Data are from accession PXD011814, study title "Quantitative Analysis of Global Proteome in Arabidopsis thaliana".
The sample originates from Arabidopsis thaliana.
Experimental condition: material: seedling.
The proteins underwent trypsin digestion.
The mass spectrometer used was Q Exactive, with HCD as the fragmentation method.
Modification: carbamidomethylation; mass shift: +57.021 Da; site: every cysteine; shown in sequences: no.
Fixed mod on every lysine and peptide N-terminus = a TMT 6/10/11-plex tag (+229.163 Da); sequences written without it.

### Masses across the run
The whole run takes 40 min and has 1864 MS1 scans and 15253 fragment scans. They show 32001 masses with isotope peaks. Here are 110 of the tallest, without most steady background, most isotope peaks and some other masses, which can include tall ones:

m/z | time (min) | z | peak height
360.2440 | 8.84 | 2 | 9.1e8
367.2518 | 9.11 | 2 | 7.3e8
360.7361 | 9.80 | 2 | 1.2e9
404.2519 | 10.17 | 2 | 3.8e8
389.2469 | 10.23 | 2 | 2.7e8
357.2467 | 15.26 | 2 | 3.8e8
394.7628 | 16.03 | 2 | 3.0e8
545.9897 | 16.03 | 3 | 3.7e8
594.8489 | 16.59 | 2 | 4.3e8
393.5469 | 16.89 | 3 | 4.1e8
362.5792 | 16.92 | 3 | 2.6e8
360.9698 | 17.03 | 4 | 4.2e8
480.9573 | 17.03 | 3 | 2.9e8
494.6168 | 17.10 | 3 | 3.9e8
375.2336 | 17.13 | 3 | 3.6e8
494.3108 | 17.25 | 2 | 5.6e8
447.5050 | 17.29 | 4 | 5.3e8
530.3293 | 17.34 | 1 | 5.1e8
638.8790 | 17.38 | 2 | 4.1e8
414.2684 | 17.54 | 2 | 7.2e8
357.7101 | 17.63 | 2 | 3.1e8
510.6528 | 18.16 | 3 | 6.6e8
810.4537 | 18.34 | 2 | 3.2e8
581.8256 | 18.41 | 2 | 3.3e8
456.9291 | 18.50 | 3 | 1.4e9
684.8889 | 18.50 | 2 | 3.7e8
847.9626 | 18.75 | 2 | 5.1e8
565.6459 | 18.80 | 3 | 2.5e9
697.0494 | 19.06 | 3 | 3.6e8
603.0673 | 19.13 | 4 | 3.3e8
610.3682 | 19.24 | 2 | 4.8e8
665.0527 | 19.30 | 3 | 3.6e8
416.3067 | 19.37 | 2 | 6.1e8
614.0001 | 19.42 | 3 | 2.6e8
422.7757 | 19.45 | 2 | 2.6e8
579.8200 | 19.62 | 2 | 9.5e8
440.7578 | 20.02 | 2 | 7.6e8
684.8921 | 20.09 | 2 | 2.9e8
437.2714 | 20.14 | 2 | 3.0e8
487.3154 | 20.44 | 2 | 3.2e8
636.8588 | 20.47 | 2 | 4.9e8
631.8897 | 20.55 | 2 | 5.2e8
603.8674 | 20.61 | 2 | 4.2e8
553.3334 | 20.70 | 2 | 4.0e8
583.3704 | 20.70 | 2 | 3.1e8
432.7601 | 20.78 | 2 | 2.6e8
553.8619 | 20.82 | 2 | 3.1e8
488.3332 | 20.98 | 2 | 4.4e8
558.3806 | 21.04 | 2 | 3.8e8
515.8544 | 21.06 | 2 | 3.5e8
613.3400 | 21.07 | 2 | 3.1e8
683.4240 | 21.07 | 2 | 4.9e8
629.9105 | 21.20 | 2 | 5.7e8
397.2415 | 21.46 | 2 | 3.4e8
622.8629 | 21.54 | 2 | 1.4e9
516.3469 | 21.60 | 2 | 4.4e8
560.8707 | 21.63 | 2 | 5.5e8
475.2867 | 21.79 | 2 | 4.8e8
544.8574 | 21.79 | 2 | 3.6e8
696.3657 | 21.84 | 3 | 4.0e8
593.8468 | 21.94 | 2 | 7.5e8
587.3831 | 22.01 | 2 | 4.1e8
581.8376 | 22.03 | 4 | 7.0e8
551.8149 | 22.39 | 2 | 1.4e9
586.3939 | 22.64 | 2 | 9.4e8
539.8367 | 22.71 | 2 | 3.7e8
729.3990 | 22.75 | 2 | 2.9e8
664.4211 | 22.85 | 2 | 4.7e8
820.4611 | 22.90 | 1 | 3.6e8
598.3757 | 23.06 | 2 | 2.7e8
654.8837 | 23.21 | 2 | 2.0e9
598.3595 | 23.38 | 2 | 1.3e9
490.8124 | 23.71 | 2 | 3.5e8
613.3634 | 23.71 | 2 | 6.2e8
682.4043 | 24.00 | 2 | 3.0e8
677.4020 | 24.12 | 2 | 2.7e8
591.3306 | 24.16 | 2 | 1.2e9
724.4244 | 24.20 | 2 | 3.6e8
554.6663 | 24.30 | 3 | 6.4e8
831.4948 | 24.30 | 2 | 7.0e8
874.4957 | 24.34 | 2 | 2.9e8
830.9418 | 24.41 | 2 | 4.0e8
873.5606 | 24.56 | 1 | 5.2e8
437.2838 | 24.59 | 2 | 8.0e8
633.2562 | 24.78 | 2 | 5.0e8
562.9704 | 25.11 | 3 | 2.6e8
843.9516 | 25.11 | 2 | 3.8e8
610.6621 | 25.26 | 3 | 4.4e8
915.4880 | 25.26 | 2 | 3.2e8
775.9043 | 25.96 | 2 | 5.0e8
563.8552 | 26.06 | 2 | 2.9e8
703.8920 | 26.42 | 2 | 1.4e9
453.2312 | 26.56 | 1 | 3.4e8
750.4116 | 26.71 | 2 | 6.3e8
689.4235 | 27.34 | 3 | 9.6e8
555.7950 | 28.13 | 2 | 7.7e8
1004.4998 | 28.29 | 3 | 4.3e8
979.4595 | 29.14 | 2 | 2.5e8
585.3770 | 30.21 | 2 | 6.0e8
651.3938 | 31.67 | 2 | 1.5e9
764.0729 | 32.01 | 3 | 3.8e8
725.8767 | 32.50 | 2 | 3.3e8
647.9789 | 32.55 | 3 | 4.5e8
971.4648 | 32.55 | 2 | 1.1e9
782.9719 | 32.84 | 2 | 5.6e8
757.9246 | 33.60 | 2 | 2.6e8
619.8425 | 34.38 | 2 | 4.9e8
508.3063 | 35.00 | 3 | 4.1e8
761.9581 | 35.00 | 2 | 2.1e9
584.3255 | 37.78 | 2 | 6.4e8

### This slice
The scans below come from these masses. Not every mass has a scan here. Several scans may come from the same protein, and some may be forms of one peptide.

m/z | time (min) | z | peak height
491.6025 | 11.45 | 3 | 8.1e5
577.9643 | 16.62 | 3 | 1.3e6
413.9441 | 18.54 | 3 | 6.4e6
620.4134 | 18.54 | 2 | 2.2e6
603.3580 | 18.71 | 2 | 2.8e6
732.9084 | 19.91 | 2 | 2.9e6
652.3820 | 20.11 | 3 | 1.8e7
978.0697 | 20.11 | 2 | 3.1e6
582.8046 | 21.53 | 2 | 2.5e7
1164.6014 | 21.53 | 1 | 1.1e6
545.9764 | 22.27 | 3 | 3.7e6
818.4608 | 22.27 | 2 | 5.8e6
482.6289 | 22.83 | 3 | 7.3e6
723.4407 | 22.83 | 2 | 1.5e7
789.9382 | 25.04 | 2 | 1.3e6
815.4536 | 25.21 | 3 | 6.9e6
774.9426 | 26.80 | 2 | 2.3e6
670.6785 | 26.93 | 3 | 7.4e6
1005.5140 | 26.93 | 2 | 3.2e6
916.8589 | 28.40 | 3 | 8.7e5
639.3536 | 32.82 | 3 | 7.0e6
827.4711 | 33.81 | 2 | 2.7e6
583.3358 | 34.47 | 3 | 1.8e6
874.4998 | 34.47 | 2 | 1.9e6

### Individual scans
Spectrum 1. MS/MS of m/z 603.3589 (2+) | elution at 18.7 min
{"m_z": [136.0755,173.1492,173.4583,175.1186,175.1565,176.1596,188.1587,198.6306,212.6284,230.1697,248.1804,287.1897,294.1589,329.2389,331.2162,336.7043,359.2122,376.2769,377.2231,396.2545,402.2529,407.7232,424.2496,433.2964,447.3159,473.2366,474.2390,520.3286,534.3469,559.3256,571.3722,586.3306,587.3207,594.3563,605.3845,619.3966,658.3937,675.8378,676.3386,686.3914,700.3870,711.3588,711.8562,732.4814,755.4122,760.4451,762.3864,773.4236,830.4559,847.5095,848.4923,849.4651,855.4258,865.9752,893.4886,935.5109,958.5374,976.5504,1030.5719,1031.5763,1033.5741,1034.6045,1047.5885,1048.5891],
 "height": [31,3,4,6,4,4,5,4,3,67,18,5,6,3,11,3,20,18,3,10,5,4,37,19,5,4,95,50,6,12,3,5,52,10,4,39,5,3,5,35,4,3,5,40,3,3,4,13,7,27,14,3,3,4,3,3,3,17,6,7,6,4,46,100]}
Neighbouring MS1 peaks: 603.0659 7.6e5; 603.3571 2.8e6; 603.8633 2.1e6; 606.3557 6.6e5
Suggested sequence: EDIVSGK
Confidence: 99%
From: Peptidyl-prolyl cis-trans isomerase Pin1 (PIN1, Q9SL42)
Peak labels:
376.2769  y1
433.2964  y2
520.3286  y3
619.3966  y4
732.4814  y5
847.5095  y6
359.2122  b1
474.2390  b2
587.3207  b3
686.3914  b4
773.4236  b5
755.4122  b5-H2O
331.2162  a1
559.3256  a3
658.3937  a4
594.3563  p-H2O^2
230.1697  cleaved tag

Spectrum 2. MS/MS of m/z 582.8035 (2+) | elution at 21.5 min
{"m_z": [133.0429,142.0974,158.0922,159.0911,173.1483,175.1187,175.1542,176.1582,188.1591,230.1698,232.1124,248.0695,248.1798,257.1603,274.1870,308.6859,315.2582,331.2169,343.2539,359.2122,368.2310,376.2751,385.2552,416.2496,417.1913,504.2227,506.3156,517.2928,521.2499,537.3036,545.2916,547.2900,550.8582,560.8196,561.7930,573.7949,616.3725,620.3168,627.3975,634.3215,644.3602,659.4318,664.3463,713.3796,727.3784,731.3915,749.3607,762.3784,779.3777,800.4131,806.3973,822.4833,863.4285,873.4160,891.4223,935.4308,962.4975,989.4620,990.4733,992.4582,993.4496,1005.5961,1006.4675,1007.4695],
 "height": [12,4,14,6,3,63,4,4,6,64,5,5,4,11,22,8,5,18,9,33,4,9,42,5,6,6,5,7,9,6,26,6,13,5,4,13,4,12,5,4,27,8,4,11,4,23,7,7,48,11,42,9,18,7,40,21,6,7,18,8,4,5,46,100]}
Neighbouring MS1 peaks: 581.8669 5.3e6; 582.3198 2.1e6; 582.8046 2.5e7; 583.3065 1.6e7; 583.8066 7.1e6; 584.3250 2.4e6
Suggested sequence: EWVSCVR
Confidence: 99%
From: Small ribosomal subunit protein RACK1y (RACK1B, Q9C4Z6) (or a close relative)
Peak labels:
175.1187  y1
274.1870  y2
521.2499  y4
620.3168  y5
806.3973  y6
359.2122  b1
545.2916  b2
644.3602  b3
731.3915  b4
891.4223  b5
158.0922  y1-NH3
257.1603  y2-NH3
417.1913  y3-NH3
504.2227  y4-NH3
713.3796  b4-H2O
873.4160  b5-H2O
331.2169  a1
517.2928  a2
863.4285  a5
573.7949  p-H2O^2
248.0695  internal SC
133.0429  Imm-C(cam)
159.0911  Imm-W
230.1698  cleaved tag

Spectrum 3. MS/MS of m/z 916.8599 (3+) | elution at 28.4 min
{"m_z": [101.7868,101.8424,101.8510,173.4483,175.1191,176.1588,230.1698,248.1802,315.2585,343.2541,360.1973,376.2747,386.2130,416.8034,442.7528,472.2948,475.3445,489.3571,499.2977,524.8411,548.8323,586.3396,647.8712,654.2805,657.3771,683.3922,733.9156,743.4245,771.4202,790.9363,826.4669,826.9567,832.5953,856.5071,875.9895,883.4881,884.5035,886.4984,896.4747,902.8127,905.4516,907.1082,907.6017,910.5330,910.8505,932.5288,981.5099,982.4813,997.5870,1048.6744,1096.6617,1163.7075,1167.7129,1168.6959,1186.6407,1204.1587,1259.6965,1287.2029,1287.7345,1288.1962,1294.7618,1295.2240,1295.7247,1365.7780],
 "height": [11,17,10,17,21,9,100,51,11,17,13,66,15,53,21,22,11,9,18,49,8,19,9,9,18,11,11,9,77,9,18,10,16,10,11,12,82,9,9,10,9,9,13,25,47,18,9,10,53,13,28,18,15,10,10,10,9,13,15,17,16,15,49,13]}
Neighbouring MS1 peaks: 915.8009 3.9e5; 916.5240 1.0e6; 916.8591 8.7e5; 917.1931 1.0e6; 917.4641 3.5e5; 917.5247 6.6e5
Suggested sequence: IENANILVANTAMDTDKVK via the M+1 peak
Confidence: 99%
From: T-complex protein 1 subunit beta (CCT2, Q940P8)
Peak labels:
376.2747  y1
475.3445  y2
832.5953  y3
416.8034  y3^2
1048.6744  y5
524.8411  y5^2
1163.7075  y6
647.8712  y7^2
1365.7780  y8
683.3922  y8^2
733.9156  y9^2
790.9363  y10^2
826.4669  y11^2
875.9895  y12^2
932.5288  y13^2
343.2541  b1
472.2948  b2
586.3396  b3
657.3771  b4
771.4202  b5
884.5035  b6
997.5870  b7
1096.6617  b8
1186.6407  b18^2
315.2585  a1
743.4245  a5
856.5071  a6
910.8505  p-NH3^3
230.1698  cleaved tag

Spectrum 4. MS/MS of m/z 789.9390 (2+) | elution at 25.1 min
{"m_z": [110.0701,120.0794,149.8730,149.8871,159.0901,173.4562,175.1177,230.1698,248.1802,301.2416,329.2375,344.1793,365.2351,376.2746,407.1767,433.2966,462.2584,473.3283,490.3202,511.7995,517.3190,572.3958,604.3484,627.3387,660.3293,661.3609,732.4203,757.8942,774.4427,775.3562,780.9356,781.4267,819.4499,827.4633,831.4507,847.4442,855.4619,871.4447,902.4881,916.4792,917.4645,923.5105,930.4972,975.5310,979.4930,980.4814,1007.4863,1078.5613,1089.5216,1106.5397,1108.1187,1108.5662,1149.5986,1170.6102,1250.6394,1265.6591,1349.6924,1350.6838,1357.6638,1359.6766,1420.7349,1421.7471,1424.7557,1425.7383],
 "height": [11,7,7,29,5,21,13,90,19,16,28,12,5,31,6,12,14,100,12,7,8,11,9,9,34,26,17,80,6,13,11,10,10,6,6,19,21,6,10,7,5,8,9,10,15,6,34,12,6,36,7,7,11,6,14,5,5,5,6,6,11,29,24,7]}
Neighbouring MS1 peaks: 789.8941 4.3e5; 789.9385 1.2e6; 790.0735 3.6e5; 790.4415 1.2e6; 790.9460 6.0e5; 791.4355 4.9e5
Suggested sequence: VTSSGWCVPK
Confidence: 99%
From: Adenylyl cyclase-associated protein (AT9943_LOCUS17501, A0A7G2F4Q9)
Peak labels:
376.2746  y1
473.3283  y2
572.3958  y3
732.4203  y4
975.5310  y6
1149.5986  y8
1250.6394  y9
329.2375  b1
517.3190  b3
604.3484  b4
661.3609  b5
847.4442  b6
1007.4863  b7
1106.5397  b8
301.2416  a1
819.4499  a6
780.9356  p-H2O^2
781.4267  p-NH3^2
159.0901  Imm-W
230.1698  cleaved tag

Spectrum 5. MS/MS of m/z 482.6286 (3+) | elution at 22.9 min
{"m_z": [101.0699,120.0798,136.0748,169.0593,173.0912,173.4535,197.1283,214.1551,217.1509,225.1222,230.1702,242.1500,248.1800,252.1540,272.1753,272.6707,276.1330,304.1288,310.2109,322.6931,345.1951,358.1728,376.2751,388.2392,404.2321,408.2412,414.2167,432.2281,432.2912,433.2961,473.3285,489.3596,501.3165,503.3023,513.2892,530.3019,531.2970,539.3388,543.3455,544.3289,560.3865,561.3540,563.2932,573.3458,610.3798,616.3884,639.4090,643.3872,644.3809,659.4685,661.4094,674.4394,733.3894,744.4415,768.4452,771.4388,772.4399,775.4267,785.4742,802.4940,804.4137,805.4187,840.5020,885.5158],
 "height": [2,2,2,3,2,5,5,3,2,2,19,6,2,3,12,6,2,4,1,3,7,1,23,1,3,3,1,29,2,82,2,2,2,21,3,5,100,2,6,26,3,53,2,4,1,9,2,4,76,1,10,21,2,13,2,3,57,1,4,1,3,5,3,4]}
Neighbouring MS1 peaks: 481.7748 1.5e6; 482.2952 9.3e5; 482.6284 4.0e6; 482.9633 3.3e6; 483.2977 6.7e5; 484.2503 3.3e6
Suggested sequence: DSVLQIQGK
Confidence: 99%
From: Adenylyl cyclase-associated protein (AT9943_LOCUS17501, A0A7G2F4Q9)
Peak labels:
376.2751  y1
433.2961  y2
217.1509  y2^2
561.3540  y3
674.4394  y4
802.4940  y5
345.1951  b1
432.2281  b2
531.2970  b3
644.3809  b4
772.4399  b5
885.5158  b6
543.3455  y3-H2O
544.3289  y3-NH3
272.6707  y3-NH3^2
785.4742  y5-NH3
414.2167  b2-H2O
513.2892  b3-H2O
404.2321  a2
503.3023  a3
616.3884  a4
744.4415  a5
214.1551  internal LQ-CO
242.1500  internal LQ
101.0699  Imm-Q
230.1702  cleaved tag

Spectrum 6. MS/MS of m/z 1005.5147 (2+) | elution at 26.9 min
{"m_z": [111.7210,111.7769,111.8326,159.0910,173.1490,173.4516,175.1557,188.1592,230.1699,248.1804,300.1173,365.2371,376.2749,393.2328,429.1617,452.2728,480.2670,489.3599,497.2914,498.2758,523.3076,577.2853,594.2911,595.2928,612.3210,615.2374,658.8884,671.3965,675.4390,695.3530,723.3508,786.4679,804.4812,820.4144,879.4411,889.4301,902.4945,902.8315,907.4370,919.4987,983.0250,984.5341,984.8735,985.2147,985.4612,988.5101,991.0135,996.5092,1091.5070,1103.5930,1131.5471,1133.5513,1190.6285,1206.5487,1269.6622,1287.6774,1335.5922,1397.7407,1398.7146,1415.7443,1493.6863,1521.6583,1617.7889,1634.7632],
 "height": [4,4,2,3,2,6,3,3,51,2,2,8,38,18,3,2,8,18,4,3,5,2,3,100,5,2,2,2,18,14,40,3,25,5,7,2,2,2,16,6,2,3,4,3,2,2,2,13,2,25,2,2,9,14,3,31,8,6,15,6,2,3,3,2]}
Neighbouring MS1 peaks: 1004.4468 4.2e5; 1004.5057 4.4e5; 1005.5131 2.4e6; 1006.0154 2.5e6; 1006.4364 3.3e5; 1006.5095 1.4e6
Suggested sequence: YSDQPSPSDEWLK
Confidence: 99%
From: AB hydrolase-1 domain-containing protein (AXX17_At4g14470, A0A178UU19)
Peak labels:
376.2749  y1
489.3599  y2
675.4390  y3
804.4812  y4
919.4987  y5
1103.5930  y7
1190.6285  y8
1287.6774  y9
1415.7443  y10
1617.7889  y12
393.2328  b1
480.2670  b2
595.2928  b3
723.3508  b4
907.4370  b6
1206.5487  b9
1335.5922  b10
1521.6583  b11
1634.7632  b12
786.4679  y4-H2O
1269.6622  y9-H2O
1397.7407  y10-H2O
1398.7146  y10-NH3
577.2853  b3-H2O
889.4301  b6-H2O
365.2371  a1
452.2728  a2
695.3530  a4
879.4411  a6
996.5092  p-H2O^2
300.1173  internal PSD
429.1617  internal PSDE
615.2374  internal PSDEW
159.0910  Imm-W
230.1699  cleaved tag

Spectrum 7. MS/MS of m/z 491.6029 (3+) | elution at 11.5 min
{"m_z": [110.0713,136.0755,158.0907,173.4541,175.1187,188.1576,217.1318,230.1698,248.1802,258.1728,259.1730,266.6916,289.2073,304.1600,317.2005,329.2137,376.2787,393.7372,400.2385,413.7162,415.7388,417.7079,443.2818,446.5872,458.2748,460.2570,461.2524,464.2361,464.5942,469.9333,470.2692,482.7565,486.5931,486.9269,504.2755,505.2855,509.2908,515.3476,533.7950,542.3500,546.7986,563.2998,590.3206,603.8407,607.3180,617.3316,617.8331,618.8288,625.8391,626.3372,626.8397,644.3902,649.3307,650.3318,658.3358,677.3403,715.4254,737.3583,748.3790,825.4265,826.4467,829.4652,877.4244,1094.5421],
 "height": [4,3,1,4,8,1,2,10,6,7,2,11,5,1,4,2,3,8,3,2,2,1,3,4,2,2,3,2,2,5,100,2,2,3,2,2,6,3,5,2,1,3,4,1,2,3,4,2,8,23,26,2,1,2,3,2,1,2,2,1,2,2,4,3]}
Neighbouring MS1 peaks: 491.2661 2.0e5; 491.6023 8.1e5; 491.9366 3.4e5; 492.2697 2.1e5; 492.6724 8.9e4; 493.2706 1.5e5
Suggested sequence: SM(ox)YNAEKR
Confidence: 90%
From: Small ribosomal subunit protein uS8z/uS8w (RPS15AA, P42798) (or a close relative)
Peak labels:
175.1187  y1
266.6916  y2^2
505.2855  y6^2
317.2005  b1
464.2361  b2
158.0907  y1-NH3
515.3476  y2-NH3
644.3902  y3-NH3
715.4254  y4-NH3
829.4652  y5-NH3
400.2385  b2-CH4SO
563.2998  b3-CH4SO
677.3403  b4-CH4SO
748.3790  b5-CH4SO
877.4244  b6-CH4SO
289.2073  a1
470.2692  p-CH4SO^3
136.0755  Imm-Y
230.1698  cleaved tag

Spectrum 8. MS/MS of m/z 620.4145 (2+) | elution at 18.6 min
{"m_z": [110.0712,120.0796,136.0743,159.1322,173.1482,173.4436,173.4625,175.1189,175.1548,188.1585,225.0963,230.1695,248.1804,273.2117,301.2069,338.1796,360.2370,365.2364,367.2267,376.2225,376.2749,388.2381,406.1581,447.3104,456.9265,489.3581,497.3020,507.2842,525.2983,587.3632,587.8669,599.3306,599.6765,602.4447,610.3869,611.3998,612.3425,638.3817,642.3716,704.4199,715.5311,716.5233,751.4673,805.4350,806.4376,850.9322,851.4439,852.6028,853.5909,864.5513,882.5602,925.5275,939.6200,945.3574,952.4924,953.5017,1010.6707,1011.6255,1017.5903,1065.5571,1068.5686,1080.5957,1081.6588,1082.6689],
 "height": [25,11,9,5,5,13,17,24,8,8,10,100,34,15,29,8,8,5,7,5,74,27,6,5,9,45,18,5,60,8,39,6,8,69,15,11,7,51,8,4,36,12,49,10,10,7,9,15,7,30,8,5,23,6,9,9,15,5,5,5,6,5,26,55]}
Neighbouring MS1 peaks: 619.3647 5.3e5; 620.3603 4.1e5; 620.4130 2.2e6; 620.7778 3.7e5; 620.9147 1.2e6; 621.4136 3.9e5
Suggested sequence: ASHILIK
Confidence: 99%
From: Peptidyl-prolyl cis-trans isomerase Pin1 (PIN1, Q9SL42)
Peak labels:
376.2749  y1
489.3581  y2
602.4447  y3
715.5311  y4
939.6200  y6
301.2069  b1
388.2381  b2
525.2983  b3
638.3817  b4
751.4673  b5
864.5513  b6
507.2842  b3-H2O
367.2267  b5-H2O^2
273.2117  a1
497.3020  a3
610.3869  a4
225.0963  internal SH
338.1796  internal SHI
110.0712  Imm-H
230.1695  cleaved tag

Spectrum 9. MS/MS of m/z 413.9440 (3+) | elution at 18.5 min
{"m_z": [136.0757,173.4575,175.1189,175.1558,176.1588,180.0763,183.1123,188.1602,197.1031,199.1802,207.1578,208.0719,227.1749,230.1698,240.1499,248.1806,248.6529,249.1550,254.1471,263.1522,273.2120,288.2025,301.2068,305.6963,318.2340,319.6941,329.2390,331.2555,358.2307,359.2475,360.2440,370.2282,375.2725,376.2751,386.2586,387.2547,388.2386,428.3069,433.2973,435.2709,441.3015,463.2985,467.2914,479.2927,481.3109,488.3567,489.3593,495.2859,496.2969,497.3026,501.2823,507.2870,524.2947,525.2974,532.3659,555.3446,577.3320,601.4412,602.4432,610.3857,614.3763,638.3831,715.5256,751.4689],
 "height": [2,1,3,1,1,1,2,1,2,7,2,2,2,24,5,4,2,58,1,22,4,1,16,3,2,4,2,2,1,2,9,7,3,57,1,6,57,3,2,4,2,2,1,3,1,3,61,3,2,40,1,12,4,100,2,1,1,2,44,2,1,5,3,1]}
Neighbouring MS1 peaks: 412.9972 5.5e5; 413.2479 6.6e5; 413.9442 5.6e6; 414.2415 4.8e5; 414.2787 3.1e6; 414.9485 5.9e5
The same neutral mass as scan 8, in a different charge state and at about the same time. The peaks in common include scan 8's b2, b3, b4, b5, y1, y2, y3 and y4.
Suggested sequence: ASHILIK
Confidence: 99%
From: Peptidyl-prolyl cis-trans isomerase Pin1 (PIN1, Q9SL42)
Peak labels:
376.2751  y1
489.3593  y2
602.4432  y3
715.5256  y4
301.2068  b1
388.2386  b2
525.2974  b3
263.1522  b3^2
638.3831  b4
319.6941  b4^2
751.4689  b5
359.2475  y1-NH3
370.2282  b2-H2O
507.2870  b3-H2O
254.1471  b3-H2O^2
273.2120  a1
360.2440  a2
497.3026  a3
610.3857  a4
199.1802  internal IL-CO
227.1749  internal IL
230.1698  cleaved tag

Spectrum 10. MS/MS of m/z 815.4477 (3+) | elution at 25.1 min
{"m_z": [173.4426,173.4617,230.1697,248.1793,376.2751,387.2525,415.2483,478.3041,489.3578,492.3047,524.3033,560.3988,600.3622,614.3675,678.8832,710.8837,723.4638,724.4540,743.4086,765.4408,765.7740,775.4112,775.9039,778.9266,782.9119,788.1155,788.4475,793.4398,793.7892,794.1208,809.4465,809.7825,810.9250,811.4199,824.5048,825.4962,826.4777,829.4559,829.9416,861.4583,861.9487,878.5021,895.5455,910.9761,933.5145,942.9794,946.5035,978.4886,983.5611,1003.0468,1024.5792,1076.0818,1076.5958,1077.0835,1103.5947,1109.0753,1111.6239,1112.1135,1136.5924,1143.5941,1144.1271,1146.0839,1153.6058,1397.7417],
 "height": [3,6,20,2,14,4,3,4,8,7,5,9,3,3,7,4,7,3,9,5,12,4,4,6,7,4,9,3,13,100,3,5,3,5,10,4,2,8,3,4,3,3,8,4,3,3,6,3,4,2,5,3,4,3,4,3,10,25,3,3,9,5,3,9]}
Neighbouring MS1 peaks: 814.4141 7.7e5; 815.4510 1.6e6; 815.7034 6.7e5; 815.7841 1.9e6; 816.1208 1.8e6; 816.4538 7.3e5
Suggested sequence: GQM(ox)QKPFEEATYALK
Confidence: 90%
From: Peptidyl-prolyl cis-trans isomerase Pin1 (PIN1, Q9SL42)
Peak labels:
376.2751  y1
489.3578  y2
560.3988  y3
723.4638  y4
824.5048  y5
895.5455  y6
1024.5792  y7
1397.7417  y10
415.2483  b2
524.3033  b5^2
710.8837  b8^2
775.4112  b9^2
810.9250  b10^2
861.4583  b11^2
942.9794  b12^2
978.4886  b13^2
878.5021  y6-NH3
1136.5924  y8-NH3
933.5145  y12-NH3^2
387.2525  a2
794.1208  p-CH4SO^3
809.4465  p-H2O^3
809.7825  p-NH3^3
230.1697  cleaved tag
811.4199  b10^2 13C

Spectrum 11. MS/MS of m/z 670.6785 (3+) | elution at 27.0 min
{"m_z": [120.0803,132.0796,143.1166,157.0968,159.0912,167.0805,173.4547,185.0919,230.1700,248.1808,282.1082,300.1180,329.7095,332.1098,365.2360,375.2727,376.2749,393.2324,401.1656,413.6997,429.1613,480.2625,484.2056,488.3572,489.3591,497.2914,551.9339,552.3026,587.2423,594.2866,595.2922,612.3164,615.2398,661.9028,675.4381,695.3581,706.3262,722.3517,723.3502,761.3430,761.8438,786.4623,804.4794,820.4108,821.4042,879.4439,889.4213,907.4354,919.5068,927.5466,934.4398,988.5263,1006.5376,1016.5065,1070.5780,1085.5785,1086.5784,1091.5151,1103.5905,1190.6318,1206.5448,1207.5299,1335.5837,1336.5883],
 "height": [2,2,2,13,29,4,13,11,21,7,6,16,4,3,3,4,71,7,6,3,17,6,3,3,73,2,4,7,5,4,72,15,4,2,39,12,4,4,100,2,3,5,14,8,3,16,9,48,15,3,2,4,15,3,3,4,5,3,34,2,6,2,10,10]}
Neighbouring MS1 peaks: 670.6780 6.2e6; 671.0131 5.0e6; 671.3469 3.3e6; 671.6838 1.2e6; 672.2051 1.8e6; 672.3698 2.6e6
The same neutral mass as scan 6, at another charge and at about the same time. The peaks in common include that scan's b10, y1, y2, y3, y4, y5, y7 and y8.
Suggested sequence: YSDQPSPSDEWLK
Confidence: 99%
From: AB hydrolase-1 domain-containing protein (AXX17_At4g14470, A0A178UU19)
Peak labels:
376.2749  y1
489.3591  y2
675.4381  y3
804.4794  y4
919.5068  y5
1006.5376  y6
1103.5905  y7
552.3026  y7^2
1190.6318  y8
393.2324  b1
480.2625  b2
595.2922  b3
723.3502  b4
907.4354  b6
1091.5151  b8
1206.5448  b9
1335.5837  b10
329.7095  y3-NH3^2
786.4623  y4-H2O
988.5263  y6-H2O
1085.5785  y7-H2O
706.3262  b4-NH3
889.4213  b6-H2O
365.2360  a1
695.3581  a4
879.4439  a6
157.0968  internal PS-CO
167.0805  internal PS-H2O
185.0919  internal PS
282.1082  internal PSD-H2O
300.1180  internal PSD
332.1098  internal SDE
429.1613  internal PSDE
484.2056  internal PSPSD
615.2398  internal PSDEW
159.0912  Imm-W
230.1700  cleaved tag
1086.5784  y7-H2O 13C
1336.5883  b10 13C

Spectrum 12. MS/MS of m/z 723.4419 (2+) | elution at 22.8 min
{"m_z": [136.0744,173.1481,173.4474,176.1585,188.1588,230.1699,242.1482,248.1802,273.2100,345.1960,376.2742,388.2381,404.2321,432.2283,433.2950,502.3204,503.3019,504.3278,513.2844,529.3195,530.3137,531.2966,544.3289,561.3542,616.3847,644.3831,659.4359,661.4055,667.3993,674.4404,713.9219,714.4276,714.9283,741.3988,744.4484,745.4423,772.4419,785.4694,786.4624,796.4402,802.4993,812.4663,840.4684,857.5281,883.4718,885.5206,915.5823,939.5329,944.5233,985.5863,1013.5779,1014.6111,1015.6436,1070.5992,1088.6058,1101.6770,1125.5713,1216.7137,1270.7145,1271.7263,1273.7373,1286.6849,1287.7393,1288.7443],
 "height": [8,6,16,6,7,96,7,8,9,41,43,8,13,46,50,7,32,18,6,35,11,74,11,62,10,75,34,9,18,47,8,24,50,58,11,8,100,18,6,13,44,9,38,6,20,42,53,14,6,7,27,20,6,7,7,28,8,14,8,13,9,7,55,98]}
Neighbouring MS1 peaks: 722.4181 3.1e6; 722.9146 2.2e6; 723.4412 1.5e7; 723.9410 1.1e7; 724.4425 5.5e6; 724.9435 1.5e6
The same neutral mass as scan 5, in a different charge state and at about the same time. Shared peaks include scan 5's b4, b5, b6, y1, y2, y3, y4 and y5.
Suggested sequence: DSVLQIQGK
Confidence: 99%
From: Adenylyl cyclase-associated protein (AT9943_LOCUS17501, A0A7G2F4Q9)
Peak labels:
376.2742  y1
433.2950  y2
561.3542  y3
674.4404  y4
802.4993  y5
915.5823  y6
1101.6770  y8
345.1960  b1
432.2283  b2
531.2966  b3
644.3831  b4
772.4419  b5
885.5206  b6
1013.5779  b7
1070.5992  b8
544.3289  y3-NH3
785.4694  y5-NH3
513.2844  b3-H2O
404.2321  a2
503.3019  a3
616.3847  a4
744.4484  a5
857.5281  a6
985.5863  a7
714.4276  p-H2O^2
714.9283  p-NH3^2
242.1482  internal LQ
230.1699  cleaved tag

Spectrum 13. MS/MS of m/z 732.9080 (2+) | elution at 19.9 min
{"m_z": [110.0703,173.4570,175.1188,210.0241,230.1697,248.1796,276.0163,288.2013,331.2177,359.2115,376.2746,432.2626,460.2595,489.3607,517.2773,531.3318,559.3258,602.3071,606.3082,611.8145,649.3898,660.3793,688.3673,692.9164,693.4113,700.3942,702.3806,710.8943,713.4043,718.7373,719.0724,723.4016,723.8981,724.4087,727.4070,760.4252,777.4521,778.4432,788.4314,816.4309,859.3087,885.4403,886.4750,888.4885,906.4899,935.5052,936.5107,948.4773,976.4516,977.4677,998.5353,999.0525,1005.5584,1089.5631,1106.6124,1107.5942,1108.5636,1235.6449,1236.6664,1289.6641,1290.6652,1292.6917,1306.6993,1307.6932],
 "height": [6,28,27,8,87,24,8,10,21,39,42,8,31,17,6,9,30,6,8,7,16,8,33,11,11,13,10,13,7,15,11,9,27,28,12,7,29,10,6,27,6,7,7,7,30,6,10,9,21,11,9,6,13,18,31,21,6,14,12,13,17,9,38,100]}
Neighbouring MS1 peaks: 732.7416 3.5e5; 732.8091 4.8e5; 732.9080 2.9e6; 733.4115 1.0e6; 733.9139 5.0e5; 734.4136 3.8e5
Suggested sequence: ETVEQCLK
Confidence: 99%
From: UDP-glycosyltransferase 76B1 (UGT76B1, Q9C768)
Peak labels:
376.2746  y1
489.3607  y2
649.3898  y3
777.4521  y4
906.4899  y5
1005.5584  y6
1106.6124  y7
359.2115  b1
460.2595  b2
559.3258  b3
688.3673  b4
816.4309  b5
976.4516  b6
1089.5631  b7
760.4252  y4-NH3
888.4885  y5-H2O
331.2177  a1
432.2626  a2
531.3318  a3
660.3793  a4
788.4314  a5
723.8981  p-H2O^2
724.4087  p-NH3^2
230.1697  cleaved tag

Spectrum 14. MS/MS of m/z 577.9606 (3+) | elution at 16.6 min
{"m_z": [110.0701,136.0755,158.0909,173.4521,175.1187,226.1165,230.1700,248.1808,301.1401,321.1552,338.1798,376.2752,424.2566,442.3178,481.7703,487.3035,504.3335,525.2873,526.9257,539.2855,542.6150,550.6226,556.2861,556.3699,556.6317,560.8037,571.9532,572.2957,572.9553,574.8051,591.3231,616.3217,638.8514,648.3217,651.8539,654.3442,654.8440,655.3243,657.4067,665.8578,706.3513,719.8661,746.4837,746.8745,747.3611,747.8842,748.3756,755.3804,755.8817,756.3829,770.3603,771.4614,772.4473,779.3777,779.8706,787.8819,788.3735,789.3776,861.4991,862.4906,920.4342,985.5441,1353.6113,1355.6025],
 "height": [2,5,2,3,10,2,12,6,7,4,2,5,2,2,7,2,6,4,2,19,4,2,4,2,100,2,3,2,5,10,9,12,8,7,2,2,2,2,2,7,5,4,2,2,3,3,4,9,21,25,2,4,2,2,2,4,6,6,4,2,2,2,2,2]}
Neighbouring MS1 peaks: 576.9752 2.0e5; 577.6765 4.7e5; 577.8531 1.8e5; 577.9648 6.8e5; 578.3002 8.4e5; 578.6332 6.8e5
Suggested sequence: MKEDDAM(ox)VYR
Confidence: 90%
From: AB hydrolase-1 domain-containing protein (AXX17_At4g14470, A0A178UU19)
Peak labels:
175.1187  y1
338.1798  y2
655.3243  y5
770.3603  y6
424.2566  b3^2
481.7703  b4^2
539.2855  b5^2
574.8051  b6^2
648.3217  b7^2
779.3777  b9^2
158.0909  y1-NH3
321.1552  y2-NH3
591.3231  y5-CH4SO
706.3513  y6-CH4SO
556.6317  p-CH4SO^3
571.9532  p-H2O^3
572.2957  p-NH3^3
136.0755  Imm-Y
230.1700  cleaved tag

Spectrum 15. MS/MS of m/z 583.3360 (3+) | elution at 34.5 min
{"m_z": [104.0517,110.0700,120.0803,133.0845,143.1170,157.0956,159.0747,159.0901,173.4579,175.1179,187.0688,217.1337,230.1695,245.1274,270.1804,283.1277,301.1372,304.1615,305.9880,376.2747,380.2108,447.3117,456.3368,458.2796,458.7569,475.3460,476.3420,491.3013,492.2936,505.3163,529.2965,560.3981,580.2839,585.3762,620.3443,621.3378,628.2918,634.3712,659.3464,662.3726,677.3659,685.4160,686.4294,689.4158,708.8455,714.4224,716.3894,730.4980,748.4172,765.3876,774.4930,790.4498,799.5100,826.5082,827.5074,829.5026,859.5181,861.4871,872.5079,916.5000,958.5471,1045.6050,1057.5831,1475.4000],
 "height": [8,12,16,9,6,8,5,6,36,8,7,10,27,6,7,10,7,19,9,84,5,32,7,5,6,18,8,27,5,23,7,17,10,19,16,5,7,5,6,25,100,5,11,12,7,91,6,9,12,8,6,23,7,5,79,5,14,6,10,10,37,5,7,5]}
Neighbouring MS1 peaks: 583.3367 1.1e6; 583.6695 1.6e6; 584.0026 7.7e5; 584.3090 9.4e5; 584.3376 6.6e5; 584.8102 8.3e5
Suggested sequence: LIEEIMIGEDK
Confidence: 99%
From: T-complex protein 1 subunit beta (CCT2, Q940P8)
Peak labels:
376.2747  y1
491.3013  y2
620.3443  y3
677.3659  y4
790.4498  y5
456.3368  b2
585.3762  b3
714.4224  b4
827.5074  b5
958.5471  b6
686.4294  a4
799.5100  a5
104.0517  Imm-M
230.1695  cleaved tag

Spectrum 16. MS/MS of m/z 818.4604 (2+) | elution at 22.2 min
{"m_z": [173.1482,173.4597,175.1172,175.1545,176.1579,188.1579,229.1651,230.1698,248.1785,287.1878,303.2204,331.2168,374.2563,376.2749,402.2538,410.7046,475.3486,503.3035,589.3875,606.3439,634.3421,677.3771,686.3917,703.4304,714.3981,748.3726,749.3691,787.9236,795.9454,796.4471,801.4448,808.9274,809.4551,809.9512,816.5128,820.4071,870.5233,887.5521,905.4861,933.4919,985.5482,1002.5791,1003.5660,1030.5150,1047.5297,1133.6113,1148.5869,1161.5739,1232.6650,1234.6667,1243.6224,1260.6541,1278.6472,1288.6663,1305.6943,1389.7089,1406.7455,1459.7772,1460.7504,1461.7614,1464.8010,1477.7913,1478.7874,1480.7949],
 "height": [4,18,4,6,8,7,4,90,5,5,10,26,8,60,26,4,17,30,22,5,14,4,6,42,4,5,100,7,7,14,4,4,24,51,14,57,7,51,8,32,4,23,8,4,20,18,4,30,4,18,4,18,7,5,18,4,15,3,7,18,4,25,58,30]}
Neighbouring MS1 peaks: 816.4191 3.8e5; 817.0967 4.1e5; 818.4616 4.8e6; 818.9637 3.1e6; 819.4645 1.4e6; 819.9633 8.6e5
Suggested sequence: TATMDAINNVK
Confidence: 99%
From: Isoleucine--tRNA ligase, chloroplastic/mitochondrial (OVA2, Q8RXK8)
Peak labels:
376.2749  y1
475.3486  y2
589.3875  y3
703.4304  y4
816.5128  y5
887.5521  y6
1002.5791  y7
1133.6113  y8
1234.6667  y9
1305.6943  y10
331.2168  b1
402.2538  b2
503.3035  b3
634.3421  b4
749.3691  b5
820.4071  b6
933.4919  b7
1047.5297  b8
1161.5739  b9
1260.6541  b10
870.5233  y6-NH3
985.5482  y7-NH3
1288.6663  y10-NH3
1030.5150  b8-NH3
1243.6224  b10-NH3
303.2204  a1
374.2563  a2
606.3439  a4
809.4551  p-H2O^2
809.9512  p-NH3^2
230.1698  cleaved tag

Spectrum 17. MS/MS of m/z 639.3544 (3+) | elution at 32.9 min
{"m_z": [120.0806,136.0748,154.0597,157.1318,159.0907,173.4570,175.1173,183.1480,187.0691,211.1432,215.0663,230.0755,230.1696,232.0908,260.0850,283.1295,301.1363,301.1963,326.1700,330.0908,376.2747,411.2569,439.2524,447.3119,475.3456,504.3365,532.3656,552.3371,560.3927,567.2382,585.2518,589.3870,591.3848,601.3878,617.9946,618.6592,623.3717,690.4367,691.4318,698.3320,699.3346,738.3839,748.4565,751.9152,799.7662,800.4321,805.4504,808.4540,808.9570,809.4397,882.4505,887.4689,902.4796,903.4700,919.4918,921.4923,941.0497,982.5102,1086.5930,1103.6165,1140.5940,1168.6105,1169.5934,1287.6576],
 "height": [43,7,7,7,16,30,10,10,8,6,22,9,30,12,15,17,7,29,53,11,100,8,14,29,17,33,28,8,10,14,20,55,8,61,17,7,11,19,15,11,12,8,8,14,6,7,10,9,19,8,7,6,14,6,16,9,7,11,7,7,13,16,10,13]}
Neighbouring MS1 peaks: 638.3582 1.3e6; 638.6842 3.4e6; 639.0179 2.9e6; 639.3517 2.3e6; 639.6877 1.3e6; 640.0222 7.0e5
Suggested sequence: unidentified

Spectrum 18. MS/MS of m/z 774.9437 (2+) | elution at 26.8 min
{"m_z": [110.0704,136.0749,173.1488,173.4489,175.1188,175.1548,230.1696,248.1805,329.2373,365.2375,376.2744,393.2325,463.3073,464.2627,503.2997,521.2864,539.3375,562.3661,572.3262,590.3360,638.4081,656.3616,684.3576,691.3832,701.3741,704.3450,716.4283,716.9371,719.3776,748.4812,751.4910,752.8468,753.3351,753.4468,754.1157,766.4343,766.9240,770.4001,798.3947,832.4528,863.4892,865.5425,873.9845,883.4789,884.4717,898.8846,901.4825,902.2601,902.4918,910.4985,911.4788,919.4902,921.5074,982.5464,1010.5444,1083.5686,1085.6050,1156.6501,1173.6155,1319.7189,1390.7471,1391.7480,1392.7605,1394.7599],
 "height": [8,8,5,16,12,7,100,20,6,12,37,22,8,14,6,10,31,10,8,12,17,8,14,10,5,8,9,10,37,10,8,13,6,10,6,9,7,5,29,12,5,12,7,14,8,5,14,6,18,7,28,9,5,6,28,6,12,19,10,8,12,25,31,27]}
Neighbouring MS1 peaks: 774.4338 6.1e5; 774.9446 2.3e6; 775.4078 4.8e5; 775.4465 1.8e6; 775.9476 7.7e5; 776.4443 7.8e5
Suggested sequence: YAGYNLVYK
Confidence: 99%
From: Expansin-like B1 (EXLB1, O23547)
Peak labels:
376.2744  y1
539.3375  y2
638.4081  y3
751.4910  y4
865.5425  y5
1085.6050  y7
1156.6501  y8
393.2325  b1
464.2627  b2
521.2864  b3
684.3576  b4
798.3947  b5
911.4788  b6
1010.5444  b7
1173.6155  b8
365.2375  a1
656.3616  a4
770.4001  a5
883.4789  a6
982.5464  a7
766.4343  p-NH3^2
136.0749  Imm-Y
230.1696  cleaved tag

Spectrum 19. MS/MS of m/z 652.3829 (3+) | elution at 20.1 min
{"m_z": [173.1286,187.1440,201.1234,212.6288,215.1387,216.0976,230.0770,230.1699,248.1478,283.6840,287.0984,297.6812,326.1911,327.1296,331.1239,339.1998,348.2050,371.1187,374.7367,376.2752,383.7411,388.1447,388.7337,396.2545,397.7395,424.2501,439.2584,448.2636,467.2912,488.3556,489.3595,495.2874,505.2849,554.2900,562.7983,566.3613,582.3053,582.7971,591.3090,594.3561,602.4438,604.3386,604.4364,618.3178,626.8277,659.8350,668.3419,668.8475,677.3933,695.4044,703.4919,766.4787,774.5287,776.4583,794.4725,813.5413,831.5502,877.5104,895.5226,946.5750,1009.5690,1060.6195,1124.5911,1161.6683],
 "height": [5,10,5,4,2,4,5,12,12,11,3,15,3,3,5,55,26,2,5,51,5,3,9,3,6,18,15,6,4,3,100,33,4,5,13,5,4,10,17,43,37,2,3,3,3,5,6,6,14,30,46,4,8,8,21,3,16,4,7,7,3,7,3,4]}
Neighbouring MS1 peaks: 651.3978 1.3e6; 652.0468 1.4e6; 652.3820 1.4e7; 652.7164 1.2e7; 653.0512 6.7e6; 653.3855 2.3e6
Suggested sequence: GHAVTVTNDGATILK
Confidence: 99%
From: T-complex protein 1 subunit beta (CCT2, Q940P8)
Peak labels:
376.2752  y1
489.3595  y2
602.4438  y3
703.4919  y4
774.5287  y5
831.5502  y6
946.5750  y7
1060.6195  y8
1161.6683  y9
424.2501  b2
212.6288  b2^2
495.2874  b3
248.1478  b3^2
594.3561  b4
297.6812  b4^2
695.4044  b5
348.2050  b5^2
794.4725  b6
397.7395  b6^2
895.5226  b7
448.2636  b7^2
1009.5690  b8
505.2849  b8^2
1124.5911  b9
562.7983  b9^2
591.3090  b10^2
626.8277  b11^2
813.5413  y6-H2O
677.3933  b5-H2O
339.1998  b5-H2O^2
776.4583  b6-H2O
388.7337  b6-H2O^2
877.5104  b7-H2O
439.2584  b7-H2O^2
554.2900  b9-NH3^2
582.3053  b10-H2O^2
582.7971  b10-NH3^2
618.3178  b11-NH3^2
668.3419  b12-H2O^2
396.2545  a2
467.2912  a3
566.3613  a4
766.4787  a6
173.1286  internal VT-CO
187.1440  internal TI-CO
201.1234  internal VT
215.1387  internal TI
216.0976  internal TN
230.0770  internal ND
287.0984  internal NDG
331.1239  internal TND
388.1447  internal TNDG
230.1699  cleaved tag
668.8475  b12-H2O^2 13C

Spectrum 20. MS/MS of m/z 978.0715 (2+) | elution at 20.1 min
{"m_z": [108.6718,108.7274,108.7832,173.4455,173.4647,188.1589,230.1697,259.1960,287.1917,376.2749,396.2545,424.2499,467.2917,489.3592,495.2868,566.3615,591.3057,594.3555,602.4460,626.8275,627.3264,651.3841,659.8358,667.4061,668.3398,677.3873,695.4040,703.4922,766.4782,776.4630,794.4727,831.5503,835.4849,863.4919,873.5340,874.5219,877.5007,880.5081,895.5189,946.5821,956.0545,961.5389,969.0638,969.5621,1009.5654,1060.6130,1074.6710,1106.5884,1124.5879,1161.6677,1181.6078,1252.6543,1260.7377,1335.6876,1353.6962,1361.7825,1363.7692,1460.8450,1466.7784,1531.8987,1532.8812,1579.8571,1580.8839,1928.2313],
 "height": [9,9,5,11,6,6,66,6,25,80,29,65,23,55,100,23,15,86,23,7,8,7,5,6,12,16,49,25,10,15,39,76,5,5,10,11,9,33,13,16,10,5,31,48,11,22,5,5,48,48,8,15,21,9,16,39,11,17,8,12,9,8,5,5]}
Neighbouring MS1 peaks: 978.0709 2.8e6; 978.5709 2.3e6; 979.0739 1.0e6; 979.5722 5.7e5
The same neutral mass as scan 19, in a different charge state and at about the same time. The peaks in common include that scan's y1, y2, y3, y4, y6, y7, y8 and y9.
Suggested sequence: GHAVTVTNDGATILK
Confidence: 99%
From: T-complex protein 1 subunit beta (CCT2, Q940P8)
Peak labels:
376.2749  y1
489.3592  y2
602.4460  y3
703.4922  y4
831.5503  y6
946.5821  y7
1060.6130  y8
1161.6677  y9
1260.7377  y10
1361.7825  y11
1460.8450  y12
1531.8987  y13
287.1917  b1
424.2499  b2
495.2868  b3
594.3555  b4
695.4040  b5
794.4727  b6
895.5189  b7
1009.5654  b8
1124.5879  b9
1181.6078  b10
591.3057  b10^2
1252.6543  b11
626.8275  b11^2
1353.6962  b12
1466.7784  b13
1579.8571  b14
677.3873  b5-H2O
776.4630  b6-H2O
877.5007  b7-H2O
1106.5884  b9-H2O
1335.6876  b12-H2O
668.3398  b12-H2O^2
259.1960  a1
396.2545  a2
467.2917  a3
566.3615  a4
667.4061  a5
766.4782  a6
969.0638  p-H2O^2
969.5621  p-NH3^2
230.1697  cleaved tag
627.3264  b11^2 13C

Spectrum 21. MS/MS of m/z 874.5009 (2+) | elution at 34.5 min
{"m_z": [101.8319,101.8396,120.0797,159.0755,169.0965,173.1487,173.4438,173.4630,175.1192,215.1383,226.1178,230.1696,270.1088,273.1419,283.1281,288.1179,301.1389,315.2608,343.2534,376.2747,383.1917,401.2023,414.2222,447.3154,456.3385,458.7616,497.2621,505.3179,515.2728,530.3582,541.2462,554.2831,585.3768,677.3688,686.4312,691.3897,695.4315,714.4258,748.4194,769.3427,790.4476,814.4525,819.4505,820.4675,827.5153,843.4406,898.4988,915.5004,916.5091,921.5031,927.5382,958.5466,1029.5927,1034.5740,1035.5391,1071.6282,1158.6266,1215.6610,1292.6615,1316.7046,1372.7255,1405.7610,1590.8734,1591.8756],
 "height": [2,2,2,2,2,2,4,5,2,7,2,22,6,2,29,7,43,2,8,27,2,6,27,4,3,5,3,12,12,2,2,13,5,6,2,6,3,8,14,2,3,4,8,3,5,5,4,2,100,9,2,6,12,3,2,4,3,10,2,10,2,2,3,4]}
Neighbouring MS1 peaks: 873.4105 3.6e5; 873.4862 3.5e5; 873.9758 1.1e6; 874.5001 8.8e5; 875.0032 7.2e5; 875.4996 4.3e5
The same neutral mass as scan 15, at another charge and at about the same time. Shared peaks include scan 15's b2, b3, b4, b5, b6, y1, y4 and y5.
Suggested sequence: LIEEIMIGEDK
Confidence: 98%
From: T-complex protein 1 subunit beta (CCT2, Q940P8)
Peak labels:
376.2747  y1
677.3688  y4
790.4476  y5
921.5031  y6
1034.5740  y7
1292.6615  y9
1405.7610  y10
343.2534  b1
456.3385  b2
585.3768  b3
714.4258  b4
827.5153  b5
958.5466  b6
1071.6282  b7
1372.7255  b10
315.2608  a1
686.4312  a4
230.1696  cleaved tag

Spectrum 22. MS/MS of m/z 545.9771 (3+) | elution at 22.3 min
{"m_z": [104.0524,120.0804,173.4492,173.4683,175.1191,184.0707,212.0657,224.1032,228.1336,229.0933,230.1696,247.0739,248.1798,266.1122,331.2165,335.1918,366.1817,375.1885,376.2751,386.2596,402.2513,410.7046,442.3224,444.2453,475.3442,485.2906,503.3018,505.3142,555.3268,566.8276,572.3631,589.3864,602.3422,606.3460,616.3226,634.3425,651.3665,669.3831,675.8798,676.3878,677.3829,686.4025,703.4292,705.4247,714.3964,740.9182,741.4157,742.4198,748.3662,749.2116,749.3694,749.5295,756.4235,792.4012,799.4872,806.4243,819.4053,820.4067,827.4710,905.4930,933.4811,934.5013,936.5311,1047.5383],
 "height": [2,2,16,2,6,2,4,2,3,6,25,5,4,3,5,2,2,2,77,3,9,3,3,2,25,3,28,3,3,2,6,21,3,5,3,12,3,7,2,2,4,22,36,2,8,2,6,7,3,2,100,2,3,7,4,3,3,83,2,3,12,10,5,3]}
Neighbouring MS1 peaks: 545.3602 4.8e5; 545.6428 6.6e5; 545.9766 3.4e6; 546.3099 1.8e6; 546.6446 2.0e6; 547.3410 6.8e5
Same neutral mass as scan 16, in a different charge state and at about the same time. Recurring here: scan 16's b4, b5, b6, b8, y1, y2, y3 and y4.
Suggested sequence: TATMDAINNVK
Confidence: 99%
From: Isoleucine--tRNA ligase, chloroplastic/mitochondrial (OVA2, Q8RXK8)
Peak labels:
376.2751  y1
475.3442  y2
589.3864  y3
703.4292  y4
331.2165  b1
402.2513  b2
503.3018  b3
634.3425  b4
749.3694  b5
820.4067  b6
1047.5383  b8
572.3631  y3-NH3
686.4025  y4-NH3
799.4872  y5-NH3
485.2906  b3-H2O
606.3460  a4
228.1336  internal IN
229.0933  internal NN
247.0739  internal MD
104.0524  Imm-M
230.1696  cleaved tag

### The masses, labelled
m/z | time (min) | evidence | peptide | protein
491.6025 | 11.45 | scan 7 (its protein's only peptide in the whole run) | SM(ox)YNAEKR | RPS15AA (or a close relative) (rests on one peptide)
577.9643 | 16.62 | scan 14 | MKEDDAM(ox)VYR | AB hydrolase-1 domain-containing protein (A0A178UU19)
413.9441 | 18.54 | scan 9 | ASHILIK | PIN1
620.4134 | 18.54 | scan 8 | ASHILIK | PIN1
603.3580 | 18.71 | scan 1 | EDIVSGK | PIN1
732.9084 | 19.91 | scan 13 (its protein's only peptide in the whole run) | ETVEQCLK | UGT76B1 (rests on one peptide)
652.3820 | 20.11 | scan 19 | GHAVTVTNDGATILK | CCT2
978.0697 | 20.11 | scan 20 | GHAVTVTNDGATILK | CCT2
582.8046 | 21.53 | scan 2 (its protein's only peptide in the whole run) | EWVSCVR | RACK1B (or a close relative) (rests on one peptide)
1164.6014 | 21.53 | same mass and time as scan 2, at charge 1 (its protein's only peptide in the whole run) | EWVSCVR | RACK1B (or a close relative) (rests on one peptide)
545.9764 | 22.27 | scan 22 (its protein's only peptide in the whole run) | TATMDAINNVK | OVA2 (rests on one peptide)
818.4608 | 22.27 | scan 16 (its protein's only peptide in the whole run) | TATMDAINNVK | OVA2 (rests on one peptide)
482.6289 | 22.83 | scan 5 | DSVLQIQGK | Adenylyl cyclase-associated protein (A0A7G2F4Q9)
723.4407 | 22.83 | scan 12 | DSVLQIQGK | Adenylyl cyclase-associated protein (A0A7G2F4Q9)
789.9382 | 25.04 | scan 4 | VTSSGWCVPK | Adenylyl cyclase-associated protein (A0A7G2F4Q9)
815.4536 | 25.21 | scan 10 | GQM(ox)QKPFEEATYALK | PIN1
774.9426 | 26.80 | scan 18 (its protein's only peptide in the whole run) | YAGYNLVYK | EXLB1 (rests on one peptide)
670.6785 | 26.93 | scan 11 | YSDQPSPSDEWLK | AB hydrolase-1 domain-containing protein (A0A178UU19)
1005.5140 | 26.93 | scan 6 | YSDQPSPSDEWLK | AB hydrolase-1 domain-containing protein (A0A178UU19)
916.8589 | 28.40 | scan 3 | IENANILVANTAMDTDKVK via the M+1 peak | CCT2
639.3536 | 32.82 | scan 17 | unassigned | -
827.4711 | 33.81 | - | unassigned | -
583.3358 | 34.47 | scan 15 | LIEEIMIGEDK | CCT2
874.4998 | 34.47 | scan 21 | LIEEIMIGEDK | CCT2

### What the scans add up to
- Scans 1, 8, 9 and 10: 3 peptides of Peptidyl-prolyl cis-trans isomerase Pin1 (PIN1, Q9SL42). These scans cover residues 9-15, 50-56 and 84-98 of its 119 residues.
- Scans 3, 15, 19, 20 and 21: 3 peptides of T-complex protein 1 subunit beta (CCT2, Q940P8). These scans cover residues 53-67, 227-245 and 343-353 of its 527 residues.
- Scans 4, 5 and 12: 2 peptides of Adenylyl cyclase-associated protein (AT9943_LOCUS17501, A0A7G2F4Q9). These scans cover residues 785-793 and 1300-1309 of its 1447 residues.
- Scans 6, 11 and 14: 2 peptides of AB hydrolase-1 domain-containing protein (AXX17_At4g14470, A0A178UU19). These scans cover residues 72-84 and 306-315 of its 418 residues.